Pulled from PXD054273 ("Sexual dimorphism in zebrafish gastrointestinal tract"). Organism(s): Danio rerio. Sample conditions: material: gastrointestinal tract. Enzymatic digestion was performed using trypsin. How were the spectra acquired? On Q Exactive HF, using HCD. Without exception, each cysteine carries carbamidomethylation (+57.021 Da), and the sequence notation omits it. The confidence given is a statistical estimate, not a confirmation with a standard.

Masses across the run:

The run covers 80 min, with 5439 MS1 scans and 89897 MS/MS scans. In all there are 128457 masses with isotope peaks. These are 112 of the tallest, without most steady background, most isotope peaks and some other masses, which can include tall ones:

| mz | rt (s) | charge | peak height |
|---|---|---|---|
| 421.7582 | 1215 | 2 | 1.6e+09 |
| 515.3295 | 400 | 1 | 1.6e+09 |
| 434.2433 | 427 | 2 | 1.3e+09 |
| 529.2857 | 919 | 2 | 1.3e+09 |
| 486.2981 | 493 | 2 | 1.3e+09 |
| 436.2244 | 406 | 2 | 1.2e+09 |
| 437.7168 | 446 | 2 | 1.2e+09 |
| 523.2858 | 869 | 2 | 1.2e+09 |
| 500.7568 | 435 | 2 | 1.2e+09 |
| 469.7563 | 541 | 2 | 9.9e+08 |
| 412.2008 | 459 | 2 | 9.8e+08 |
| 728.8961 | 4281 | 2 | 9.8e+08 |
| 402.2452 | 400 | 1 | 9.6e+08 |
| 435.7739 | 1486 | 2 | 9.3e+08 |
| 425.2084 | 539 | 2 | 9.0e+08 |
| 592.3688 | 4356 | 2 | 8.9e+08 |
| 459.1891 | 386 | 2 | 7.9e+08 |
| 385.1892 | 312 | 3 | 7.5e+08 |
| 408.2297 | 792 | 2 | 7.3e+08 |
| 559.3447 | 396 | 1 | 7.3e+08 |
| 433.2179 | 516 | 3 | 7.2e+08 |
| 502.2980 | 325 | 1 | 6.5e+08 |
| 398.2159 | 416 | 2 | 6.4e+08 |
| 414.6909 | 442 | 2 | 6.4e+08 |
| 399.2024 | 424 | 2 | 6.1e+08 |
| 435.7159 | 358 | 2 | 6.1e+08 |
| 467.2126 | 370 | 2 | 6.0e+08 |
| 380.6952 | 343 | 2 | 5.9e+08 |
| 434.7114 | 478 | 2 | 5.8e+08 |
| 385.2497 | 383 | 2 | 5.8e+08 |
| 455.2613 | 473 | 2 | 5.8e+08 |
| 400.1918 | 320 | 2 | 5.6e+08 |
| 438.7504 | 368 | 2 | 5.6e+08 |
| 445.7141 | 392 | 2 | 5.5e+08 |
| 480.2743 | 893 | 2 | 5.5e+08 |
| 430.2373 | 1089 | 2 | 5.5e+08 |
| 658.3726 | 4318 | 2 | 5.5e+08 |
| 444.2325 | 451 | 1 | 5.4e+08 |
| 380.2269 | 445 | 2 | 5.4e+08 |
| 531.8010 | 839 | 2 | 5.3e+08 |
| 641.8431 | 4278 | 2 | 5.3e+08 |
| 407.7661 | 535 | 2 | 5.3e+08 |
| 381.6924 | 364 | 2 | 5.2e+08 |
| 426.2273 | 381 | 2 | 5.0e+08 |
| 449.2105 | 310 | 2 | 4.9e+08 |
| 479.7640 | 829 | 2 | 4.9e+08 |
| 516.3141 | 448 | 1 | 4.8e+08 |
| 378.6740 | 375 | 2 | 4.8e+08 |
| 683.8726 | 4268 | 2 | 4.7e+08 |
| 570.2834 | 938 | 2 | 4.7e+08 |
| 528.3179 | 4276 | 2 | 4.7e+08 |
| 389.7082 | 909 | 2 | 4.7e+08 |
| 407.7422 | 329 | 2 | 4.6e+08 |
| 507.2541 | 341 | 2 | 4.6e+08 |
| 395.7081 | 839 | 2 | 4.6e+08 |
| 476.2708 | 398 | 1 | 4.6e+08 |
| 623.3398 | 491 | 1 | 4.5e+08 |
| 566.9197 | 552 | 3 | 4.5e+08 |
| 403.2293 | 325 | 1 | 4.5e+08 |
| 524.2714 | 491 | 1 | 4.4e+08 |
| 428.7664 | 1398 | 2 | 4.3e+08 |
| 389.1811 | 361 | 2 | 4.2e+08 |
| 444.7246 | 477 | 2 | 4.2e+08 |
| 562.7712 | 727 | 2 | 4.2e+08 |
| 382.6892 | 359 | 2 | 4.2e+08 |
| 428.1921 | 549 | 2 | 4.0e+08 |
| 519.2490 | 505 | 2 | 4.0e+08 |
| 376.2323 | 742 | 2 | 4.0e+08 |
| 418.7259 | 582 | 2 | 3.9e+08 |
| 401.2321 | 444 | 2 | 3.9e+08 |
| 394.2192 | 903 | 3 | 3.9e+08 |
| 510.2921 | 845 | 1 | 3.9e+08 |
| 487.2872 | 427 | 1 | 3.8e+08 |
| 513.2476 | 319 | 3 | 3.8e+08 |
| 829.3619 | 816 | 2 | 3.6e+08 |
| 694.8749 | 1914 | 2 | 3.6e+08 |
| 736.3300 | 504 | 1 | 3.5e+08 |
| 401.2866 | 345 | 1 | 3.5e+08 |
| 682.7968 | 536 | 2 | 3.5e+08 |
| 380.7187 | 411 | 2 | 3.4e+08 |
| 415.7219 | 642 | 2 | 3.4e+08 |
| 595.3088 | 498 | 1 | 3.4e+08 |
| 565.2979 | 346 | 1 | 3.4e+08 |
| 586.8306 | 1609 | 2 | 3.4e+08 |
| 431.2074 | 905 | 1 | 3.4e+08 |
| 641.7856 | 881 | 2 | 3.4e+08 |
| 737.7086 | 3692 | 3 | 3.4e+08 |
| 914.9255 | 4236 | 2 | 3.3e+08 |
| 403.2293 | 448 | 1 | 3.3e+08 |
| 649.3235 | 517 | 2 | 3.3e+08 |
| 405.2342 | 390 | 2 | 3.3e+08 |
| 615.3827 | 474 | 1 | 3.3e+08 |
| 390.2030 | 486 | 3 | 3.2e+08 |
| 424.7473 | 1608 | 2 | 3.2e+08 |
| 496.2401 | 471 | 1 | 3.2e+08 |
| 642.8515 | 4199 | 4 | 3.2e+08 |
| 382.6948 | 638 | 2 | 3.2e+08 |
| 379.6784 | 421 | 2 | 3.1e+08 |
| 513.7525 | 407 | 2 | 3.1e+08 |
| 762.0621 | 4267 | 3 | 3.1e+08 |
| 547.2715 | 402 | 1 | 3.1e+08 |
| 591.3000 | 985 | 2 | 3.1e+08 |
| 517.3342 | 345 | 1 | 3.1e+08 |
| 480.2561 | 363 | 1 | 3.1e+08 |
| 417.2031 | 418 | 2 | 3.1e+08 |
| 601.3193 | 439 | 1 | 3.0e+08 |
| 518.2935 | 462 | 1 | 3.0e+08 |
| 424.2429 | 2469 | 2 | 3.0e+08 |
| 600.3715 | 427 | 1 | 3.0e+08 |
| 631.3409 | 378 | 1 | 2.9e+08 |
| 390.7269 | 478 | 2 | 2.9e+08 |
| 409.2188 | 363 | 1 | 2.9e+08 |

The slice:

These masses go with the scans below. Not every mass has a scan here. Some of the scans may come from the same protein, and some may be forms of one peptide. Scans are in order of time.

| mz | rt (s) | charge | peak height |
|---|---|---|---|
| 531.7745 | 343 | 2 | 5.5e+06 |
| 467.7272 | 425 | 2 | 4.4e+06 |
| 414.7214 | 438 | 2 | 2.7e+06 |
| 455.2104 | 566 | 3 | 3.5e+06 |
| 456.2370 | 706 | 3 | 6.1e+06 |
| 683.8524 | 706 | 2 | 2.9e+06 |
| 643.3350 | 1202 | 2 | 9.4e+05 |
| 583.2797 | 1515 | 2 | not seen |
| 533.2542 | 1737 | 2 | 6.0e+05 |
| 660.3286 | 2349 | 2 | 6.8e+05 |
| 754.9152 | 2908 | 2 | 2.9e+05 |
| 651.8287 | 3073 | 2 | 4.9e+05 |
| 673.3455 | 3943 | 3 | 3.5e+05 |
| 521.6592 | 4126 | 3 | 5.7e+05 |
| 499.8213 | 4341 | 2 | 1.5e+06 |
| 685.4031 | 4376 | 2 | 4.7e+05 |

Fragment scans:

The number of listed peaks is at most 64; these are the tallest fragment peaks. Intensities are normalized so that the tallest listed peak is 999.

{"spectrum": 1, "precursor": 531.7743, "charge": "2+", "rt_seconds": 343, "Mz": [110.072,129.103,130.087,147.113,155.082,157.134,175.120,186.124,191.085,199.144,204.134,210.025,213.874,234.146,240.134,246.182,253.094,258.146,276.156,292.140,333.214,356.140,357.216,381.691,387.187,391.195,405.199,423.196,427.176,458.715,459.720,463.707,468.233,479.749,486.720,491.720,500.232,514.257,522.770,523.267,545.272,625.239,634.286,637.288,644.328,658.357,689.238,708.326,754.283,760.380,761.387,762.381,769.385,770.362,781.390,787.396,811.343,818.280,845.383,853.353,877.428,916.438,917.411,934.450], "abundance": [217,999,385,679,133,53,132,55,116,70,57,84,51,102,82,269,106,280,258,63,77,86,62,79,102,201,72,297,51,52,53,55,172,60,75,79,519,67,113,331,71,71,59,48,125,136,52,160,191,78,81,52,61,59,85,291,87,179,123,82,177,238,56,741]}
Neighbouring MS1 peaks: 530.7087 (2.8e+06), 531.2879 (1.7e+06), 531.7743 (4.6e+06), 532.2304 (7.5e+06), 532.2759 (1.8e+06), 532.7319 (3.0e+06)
Potential peptides:
- KGGGSGTLEEK [almost certain]
Matched peaks: [(147.113, "y1"), (276.156, "y2"), (405.199, "y3"), (877.428, "y9"), (934.450, "y10"), (186.124, "b2"), (545.272, "b7"), (658.357, "b8"), (787.396, "b9"), (916.438, "b10"), (129.103, "y1-H2O"), (130.087, "y1-NH3"), (258.146, "y2-H2O"), (387.187, "y3-H2O"), (769.385, "b9-H2O"), (522.770, "p-H2O++"), (523.267, "p-NH3++")]
Apparently also in the isolation window: M(ox)AHAM(ox)DEVK/2 at m/z 532.23, with y2 246.182, b3 356.140, b4 427.176, y5 637.288, b6 689.238, y6 708.326, b7 818.280, y7 845.383

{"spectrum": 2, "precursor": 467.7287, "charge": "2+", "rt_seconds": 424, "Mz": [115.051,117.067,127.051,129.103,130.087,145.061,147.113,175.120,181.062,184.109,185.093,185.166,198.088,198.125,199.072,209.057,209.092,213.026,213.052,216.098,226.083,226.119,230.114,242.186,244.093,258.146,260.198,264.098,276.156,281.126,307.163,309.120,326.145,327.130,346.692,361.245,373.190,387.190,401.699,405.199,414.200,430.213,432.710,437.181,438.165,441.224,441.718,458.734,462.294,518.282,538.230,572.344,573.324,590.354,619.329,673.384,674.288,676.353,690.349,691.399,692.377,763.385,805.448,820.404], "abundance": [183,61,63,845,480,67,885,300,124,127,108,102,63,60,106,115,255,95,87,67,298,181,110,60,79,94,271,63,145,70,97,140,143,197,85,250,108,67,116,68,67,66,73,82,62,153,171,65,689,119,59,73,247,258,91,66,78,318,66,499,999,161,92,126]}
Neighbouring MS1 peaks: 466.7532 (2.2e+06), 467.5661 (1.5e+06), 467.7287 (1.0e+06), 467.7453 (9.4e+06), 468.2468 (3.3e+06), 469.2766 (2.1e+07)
Compared with scan 1, this peptide measures about 128.09 Da lighter. Shared peaks include that scan's y1, y2 and y3.
Potential peptides:
- GGGSGTLEEK [almost certain]
Matched peaks: [(147.113, "y1"), (276.156, "y2"), (405.199, "y3"), (518.282, "y4"), (619.329, "y5"), (676.353, "y6"), (763.385, "y7"), (820.404, "y8"), (115.051, "b2"), (129.103, "y1-H2O"), (130.087, "y1-NH3"), (258.146, "y2-H2O"), (387.190, "y3-H2O"), (373.190, "y7-H2O++"), (401.699, "y8-H2O++"), (430.213, "y9-H2O++")]

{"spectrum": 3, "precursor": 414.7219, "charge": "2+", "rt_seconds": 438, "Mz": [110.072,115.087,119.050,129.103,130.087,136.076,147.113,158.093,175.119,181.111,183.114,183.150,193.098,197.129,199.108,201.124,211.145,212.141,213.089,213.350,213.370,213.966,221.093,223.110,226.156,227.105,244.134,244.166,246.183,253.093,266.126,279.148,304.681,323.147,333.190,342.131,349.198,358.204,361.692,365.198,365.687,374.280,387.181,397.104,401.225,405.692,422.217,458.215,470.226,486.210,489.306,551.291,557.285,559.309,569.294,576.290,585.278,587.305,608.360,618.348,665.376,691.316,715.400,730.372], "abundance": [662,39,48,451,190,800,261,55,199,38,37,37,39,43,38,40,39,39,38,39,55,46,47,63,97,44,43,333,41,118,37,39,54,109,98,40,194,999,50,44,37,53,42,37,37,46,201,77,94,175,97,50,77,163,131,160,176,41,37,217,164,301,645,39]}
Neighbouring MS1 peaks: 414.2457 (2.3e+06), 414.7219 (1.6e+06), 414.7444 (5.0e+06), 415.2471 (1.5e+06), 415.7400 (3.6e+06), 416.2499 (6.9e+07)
Potential peptides:
- YGGHAVPK [almost certain]
Matched peaks: [(147.113, "y1"), (244.166, "y2"), (608.360, "y6"), (304.681, "y6++"), (665.376, "y7"), (333.190, "y7++"), (221.093, "b2"), (486.210, "b5"), (585.278, "b6"), (129.103, "y1-H2O"), (130.087, "y1-NH3"), (226.156, "y2-H2O"), (193.098, "a2"), (458.215, "a5"), (557.285, "a6"), (266.126, "internal-GHA"), (323.147, "internal-GGHA"), (110.072, "immonium H"), (136.076, "immonium Y")]

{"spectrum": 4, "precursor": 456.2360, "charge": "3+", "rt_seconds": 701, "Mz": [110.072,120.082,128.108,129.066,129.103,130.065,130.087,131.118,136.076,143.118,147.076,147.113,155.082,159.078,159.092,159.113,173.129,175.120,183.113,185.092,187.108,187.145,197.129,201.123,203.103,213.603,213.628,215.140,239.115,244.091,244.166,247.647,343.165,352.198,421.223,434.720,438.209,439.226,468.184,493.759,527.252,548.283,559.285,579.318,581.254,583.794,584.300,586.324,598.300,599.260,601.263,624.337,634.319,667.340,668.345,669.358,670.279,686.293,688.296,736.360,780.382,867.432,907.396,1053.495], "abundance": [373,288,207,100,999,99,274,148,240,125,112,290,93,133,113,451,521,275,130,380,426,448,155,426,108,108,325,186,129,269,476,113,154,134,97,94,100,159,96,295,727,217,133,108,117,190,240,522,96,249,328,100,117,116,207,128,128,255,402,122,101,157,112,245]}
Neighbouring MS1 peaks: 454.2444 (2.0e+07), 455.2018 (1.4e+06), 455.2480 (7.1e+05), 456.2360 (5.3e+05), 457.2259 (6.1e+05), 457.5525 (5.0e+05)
Potential peptides:
- VTIGEGSHPENVK [almost certain]
Matched peaks: [(147.113, "y1"), (586.324, "y5"), (867.432, "y8"), (1053.495, "y10"), (527.252, "y10++"), (583.794, "y11++"), (634.319, "y12++"), (201.123, "b2"), (129.103, "y1-H2O"), (130.087, "y1-NH3"), (183.113, "b2-H2O"), (173.129, "a2"), (244.091, "internal-GEG"), (110.072, "immonium H"), (584.300, "y11++ isotope")]

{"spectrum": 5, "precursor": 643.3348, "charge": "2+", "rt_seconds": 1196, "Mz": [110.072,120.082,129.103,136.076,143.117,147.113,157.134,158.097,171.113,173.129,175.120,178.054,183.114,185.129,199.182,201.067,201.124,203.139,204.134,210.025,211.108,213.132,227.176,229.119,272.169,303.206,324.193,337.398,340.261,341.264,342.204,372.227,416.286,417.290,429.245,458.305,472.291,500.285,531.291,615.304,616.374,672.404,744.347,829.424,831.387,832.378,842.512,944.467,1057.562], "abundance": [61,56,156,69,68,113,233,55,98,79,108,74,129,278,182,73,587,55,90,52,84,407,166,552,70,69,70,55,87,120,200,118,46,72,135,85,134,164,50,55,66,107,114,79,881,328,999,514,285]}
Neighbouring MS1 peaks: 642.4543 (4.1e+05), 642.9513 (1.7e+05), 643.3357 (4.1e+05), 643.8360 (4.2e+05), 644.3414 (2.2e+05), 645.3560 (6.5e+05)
Potential peptides:
- EVIISEDAGPQK [almost certain]
Matched peaks: [(147.113, "y1"), (372.227, "y3"), (429.245, "y4"), (500.285, "y5"), (615.304, "y6"), (744.347, "y7"), (831.387, "y8"), (944.467, "y9"), (1057.562, "y10"), (229.119, "b2"), (342.204, "b3"), (129.103, "y1-H2O"), (211.108, "b2-H2O"), (324.193, "b3-H2O"), (201.124, "a2"), (199.182, "internal-II-CO"), (227.176, "internal-II")]

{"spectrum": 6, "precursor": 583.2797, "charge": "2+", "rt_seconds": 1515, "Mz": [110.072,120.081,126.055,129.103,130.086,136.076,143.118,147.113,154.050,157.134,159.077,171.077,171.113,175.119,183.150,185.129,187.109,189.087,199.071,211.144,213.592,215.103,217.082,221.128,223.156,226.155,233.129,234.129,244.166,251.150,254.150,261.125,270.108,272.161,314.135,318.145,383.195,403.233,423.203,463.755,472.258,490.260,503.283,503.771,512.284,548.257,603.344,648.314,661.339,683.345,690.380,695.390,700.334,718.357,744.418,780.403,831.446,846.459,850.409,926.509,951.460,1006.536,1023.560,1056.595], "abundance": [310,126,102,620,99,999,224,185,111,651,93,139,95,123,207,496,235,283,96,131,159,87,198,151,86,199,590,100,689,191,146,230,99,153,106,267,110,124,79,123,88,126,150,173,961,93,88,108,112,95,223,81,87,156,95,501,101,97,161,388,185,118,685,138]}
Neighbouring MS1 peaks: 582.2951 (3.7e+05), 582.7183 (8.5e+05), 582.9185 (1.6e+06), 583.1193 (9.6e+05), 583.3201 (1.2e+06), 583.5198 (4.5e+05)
Potential peptides:
- DVTCSLTVDR [highly likely]
Matched peaks: [(175.119, "y1"), (490.260, "y4"), (603.344, "y5"), (690.380, "y6"), (850.409, "y7"), (951.460, "y8"), (215.103, "b2"), (187.109, "a2")]

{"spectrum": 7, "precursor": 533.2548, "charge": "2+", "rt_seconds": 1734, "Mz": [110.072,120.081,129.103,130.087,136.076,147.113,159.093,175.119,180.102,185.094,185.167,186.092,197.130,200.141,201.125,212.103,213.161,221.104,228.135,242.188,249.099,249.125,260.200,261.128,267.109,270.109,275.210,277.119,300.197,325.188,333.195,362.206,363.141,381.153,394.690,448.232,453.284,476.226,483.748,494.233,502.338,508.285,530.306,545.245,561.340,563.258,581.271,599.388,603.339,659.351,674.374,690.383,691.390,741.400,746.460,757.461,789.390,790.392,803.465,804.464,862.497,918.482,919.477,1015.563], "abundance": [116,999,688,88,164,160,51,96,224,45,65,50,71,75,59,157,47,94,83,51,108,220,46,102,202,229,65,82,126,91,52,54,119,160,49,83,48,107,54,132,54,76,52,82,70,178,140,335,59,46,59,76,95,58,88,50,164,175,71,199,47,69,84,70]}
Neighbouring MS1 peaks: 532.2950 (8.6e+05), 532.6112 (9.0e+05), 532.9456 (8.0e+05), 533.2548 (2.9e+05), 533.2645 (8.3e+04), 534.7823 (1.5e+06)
Potential peptides:
- FEDAAGAAWK [highly likely]
Matched peaks: [(147.113, "y1"), (333.195, "y2"), (789.390, "y8"), (277.119, "b2"), (129.103, "y1-H2O"), (130.087, "y1-NH3"), (249.125, "a2"), (120.081, "immonium F"), (159.093, "immonium W")]

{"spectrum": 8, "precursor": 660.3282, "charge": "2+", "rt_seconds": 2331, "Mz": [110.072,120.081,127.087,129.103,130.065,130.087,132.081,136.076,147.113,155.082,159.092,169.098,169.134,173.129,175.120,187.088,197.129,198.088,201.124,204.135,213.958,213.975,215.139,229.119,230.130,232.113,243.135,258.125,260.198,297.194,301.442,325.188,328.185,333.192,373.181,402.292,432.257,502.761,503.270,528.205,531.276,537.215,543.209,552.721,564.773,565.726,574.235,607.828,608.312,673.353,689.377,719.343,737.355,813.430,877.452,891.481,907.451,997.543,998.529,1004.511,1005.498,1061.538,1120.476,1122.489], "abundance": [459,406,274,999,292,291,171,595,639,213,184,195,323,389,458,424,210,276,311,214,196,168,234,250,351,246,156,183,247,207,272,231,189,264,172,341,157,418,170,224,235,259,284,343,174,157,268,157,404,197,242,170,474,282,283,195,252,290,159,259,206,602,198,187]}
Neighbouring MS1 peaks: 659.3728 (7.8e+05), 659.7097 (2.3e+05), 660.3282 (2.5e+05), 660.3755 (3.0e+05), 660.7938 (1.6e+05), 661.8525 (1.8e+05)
Potential peptides:
- AWGPGLETGM(ox)VGK picked at isotope +1 [almost certain]
Matched peaks: [(147.113, "y1"), (204.135, "y2"), (608.312, "y6"), (737.355, "y7"), (907.451, "y9"), (1004.511, "y10"), (502.761, "y10++"), (1061.538, "y11"), (531.276, "y11++"), (258.125, "b2"), (129.103, "y1-H2O"), (130.087, "y1-NH3"), (673.353, "y7-CH4SO"), (719.343, "y7-H2O"), (997.543, "y11-CH4SO"), (230.130, "a2"), (325.188, "internal-GPGL"), (159.092, "immonium W")]

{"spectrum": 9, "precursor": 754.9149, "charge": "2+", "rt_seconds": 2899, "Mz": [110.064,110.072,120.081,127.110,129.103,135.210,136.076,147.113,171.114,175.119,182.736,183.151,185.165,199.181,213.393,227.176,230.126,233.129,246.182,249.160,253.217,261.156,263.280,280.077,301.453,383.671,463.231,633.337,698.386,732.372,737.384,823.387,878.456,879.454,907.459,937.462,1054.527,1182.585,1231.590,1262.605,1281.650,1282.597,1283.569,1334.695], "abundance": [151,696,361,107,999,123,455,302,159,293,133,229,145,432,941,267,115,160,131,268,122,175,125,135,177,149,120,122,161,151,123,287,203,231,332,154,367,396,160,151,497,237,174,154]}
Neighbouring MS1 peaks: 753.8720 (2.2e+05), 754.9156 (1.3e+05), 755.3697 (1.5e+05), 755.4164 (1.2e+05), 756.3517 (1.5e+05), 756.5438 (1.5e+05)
Potential peptides:
- KVVQFFNTLQER [highly likely]
Matched peaks: [(175.119, "y1"), (907.459, "y7"), (1054.527, "y8"), (1182.585, "y9"), (1281.650, "y10"), (1334.695, "b11"), (120.081, "immonium F")]

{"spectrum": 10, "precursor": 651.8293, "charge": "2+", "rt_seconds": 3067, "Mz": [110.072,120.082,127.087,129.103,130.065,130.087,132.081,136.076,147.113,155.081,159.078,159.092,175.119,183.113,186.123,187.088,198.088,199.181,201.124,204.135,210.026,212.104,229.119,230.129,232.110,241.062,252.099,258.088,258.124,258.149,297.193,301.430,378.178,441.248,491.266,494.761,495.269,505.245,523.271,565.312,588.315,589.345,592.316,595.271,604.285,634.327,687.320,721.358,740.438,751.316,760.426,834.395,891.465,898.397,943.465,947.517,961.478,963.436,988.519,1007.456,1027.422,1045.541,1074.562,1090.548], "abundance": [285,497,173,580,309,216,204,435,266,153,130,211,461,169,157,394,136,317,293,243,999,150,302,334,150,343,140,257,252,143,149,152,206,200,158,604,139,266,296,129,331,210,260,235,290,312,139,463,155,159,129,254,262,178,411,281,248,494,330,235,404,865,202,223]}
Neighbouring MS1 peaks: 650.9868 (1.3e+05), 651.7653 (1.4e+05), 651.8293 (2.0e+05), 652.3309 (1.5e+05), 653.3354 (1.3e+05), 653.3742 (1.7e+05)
Potential peptides:
- AWGPGLETGMVGK [almost certain]
Matched peaks: [(147.113, "y1"), (204.135, "y2"), (491.266, "y5"), (592.316, "y6"), (721.358, "y7"), (891.465, "y9"), (988.519, "y10"), (494.761, "y10++"), (1045.541, "y11"), (523.271, "y11++"), (258.124, "b2"), (129.103, "y1-H2O"), (130.087, "y1-NH3"), (186.123, "y2-H2O"), (230.129, "a2"), (212.104, "internal-GPG"), (159.092, "immonium W")]

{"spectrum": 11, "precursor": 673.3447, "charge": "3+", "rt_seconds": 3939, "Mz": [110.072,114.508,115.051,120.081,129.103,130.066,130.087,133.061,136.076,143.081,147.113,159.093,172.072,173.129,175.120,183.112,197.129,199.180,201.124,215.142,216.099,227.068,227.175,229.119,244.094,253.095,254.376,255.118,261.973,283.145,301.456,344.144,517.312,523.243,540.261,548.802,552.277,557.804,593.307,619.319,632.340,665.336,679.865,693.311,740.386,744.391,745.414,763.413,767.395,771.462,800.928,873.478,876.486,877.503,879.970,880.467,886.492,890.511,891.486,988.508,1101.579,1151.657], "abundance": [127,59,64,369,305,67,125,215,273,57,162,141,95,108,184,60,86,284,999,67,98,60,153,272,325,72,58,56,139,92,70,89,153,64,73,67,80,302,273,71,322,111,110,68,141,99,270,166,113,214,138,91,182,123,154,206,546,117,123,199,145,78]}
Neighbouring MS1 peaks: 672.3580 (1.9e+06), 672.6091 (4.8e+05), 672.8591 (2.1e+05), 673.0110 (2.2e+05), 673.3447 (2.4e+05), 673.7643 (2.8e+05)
Potential peptides:
- GGGSGTLEEKIDQLDTQIR picked at isotope +1 [almost certain]
Matched peaks: [(175.120, "y1"), (517.312, "y4"), (632.340, "y5"), (745.414, "y6"), (873.478, "y7"), (988.508, "y8"), (1101.579, "y9"), (679.865, "y11++"), (744.391, "y12++"), (800.928, "y13++"), (879.970, "y15++"), (115.051, "b2"), (172.072, "b3"), (880.467, "y15++ isotope")]

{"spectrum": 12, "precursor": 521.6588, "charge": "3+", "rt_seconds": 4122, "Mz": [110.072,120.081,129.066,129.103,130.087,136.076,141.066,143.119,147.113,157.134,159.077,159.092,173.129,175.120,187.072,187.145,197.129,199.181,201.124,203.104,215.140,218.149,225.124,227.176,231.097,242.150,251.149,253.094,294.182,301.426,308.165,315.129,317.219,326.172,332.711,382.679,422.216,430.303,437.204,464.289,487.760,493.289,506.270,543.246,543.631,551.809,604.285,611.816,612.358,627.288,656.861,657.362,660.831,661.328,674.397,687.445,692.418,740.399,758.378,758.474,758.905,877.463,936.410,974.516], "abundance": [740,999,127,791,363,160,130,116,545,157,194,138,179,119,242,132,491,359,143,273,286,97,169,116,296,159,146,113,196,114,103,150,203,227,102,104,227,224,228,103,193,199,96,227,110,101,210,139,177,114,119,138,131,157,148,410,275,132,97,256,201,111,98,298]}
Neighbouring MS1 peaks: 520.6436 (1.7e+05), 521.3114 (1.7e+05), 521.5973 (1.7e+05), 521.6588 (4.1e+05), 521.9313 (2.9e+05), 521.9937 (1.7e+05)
Potential peptides:
- LLIHQSLAGSIIGLK [almost certain]
Matched peaks: [(147.113, "y1"), (317.219, "y3"), (430.303, "y4"), (687.445, "y7"), (758.474, "y8"), (612.358, "y12++"), (227.176, "b2"), (129.103, "y1-H2O"), (130.087, "y1-NH3"), (674.397, "b6-H2O"), (199.181, "a2"), (242.150, "internal-LAG"), (110.072, "immonium H")]

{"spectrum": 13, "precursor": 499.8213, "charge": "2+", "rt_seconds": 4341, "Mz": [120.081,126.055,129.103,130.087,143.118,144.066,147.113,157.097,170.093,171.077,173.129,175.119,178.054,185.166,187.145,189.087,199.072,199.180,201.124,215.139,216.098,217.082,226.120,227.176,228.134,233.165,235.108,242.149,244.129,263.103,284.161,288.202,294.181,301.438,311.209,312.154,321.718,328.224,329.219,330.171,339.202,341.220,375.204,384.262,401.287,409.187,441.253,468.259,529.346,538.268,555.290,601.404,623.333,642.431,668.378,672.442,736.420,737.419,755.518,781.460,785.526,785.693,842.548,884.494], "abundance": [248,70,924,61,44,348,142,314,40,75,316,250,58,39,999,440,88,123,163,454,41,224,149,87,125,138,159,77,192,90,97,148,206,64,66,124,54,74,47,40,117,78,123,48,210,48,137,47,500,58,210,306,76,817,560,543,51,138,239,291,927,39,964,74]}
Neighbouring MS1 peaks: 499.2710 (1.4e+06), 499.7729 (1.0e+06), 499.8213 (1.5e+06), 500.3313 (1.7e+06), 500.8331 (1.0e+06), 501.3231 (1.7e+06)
Potential peptides:
- GVSLLQLLR [almost certain]
Matched peaks: [(175.119, "y1"), (288.202, "y2"), (401.287, "y3"), (529.346, "y4"), (642.431, "y5"), (321.718, "y5++"), (755.518, "y6"), (842.548, "y7"), (157.097, "b2"), (244.129, "b3"), (384.262, "y3-NH3"), (226.120, "b3-H2O"), (339.202, "b4-H2O"), (129.103, "a2")]
Apparently also in the isolation window: DTILNFFK/2 at m/z 499.27, with y1 147.113, b2 217.082, y2 294.181, y3 441.253, y4 555.290, y5 668.378, y6 781.460

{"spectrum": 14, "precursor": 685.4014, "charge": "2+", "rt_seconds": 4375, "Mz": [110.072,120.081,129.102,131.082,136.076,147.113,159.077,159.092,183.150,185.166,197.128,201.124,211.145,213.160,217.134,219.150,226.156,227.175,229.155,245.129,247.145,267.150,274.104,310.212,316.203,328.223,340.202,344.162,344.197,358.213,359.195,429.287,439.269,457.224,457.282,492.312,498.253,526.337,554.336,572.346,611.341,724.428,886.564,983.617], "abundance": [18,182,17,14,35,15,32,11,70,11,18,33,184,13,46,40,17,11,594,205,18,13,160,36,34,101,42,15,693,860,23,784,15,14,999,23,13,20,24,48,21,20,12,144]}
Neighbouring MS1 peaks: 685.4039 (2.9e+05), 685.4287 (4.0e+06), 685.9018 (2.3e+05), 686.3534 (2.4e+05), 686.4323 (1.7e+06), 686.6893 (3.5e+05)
Potential peptides:
- SADIPTVAEILLK [about even]
Matched peaks: [(147.113, "y1"), (886.564, "y8"), (983.617, "y9"), (492.312, "y9++"), (159.077, "b2"), (274.104, "b3"), (129.102, "y1-H2O"), (131.082, "a2")]

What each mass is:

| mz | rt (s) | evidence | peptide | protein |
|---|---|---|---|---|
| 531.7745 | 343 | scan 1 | KGGGSGTLEEK | bri3bp |
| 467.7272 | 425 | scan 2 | GGGSGTLEEK | bri3bp |
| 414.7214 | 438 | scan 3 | YGGHAVPK | flncb |
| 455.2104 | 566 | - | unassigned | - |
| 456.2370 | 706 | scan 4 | VTIGEGSHPENVK | flncb |
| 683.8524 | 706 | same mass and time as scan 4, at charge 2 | VTIGEGSHPENVK | flncb |
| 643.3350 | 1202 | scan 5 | EVIISEDAGPQK | flncb |
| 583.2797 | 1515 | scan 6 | DVTCSLTVDR | si:dkey-192p21.6 |
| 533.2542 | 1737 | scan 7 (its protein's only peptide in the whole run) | FEDAAGAAWK | aga (rests on one peptide) |
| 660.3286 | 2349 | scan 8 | AWGPGLETGM(ox)VGK picked at isotope +1 | flncb |
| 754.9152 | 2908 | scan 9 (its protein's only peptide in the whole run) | KVVQFFNTLQER | nat10 (rests on one peptide) |
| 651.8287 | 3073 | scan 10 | AWGPGLETGMVGK | flncb |
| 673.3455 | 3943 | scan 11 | GGGSGTLEEKIDQLDTQIR picked at isotope +1 | bri3bp |
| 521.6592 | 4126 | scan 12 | LLIHQSLAGSIIGLK | hnrnpk |
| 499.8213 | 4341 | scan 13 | GVSLLQLLR | si:dkey-192p21.6 |
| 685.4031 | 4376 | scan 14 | SADIPTVAEILLK (uncertain) | hnrnpk, if the peptide is right |

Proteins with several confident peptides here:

- Scans 1, 2 and 11: 3 peptides of Bri3-binding protein (bri3bp, A2CEA9). These scans cover residues 196-215 of its 234 residues.
- Scans 3, 4, 5, 8 and 10: 4 peptides of Filamin-C isoform X1 (flncb, A0AC58J9J5). These scans cover residues 612-623, 626-638, 806-818 and 1280-1287 of its 2773 residues.
- Scans 6 and 13: 2 peptides of Uncharacterized protein isoform X1 (si:dkey-192p21.6, A0AC58H1L7). These scans cover residues 156-165 and 301-309 of its 630 residues.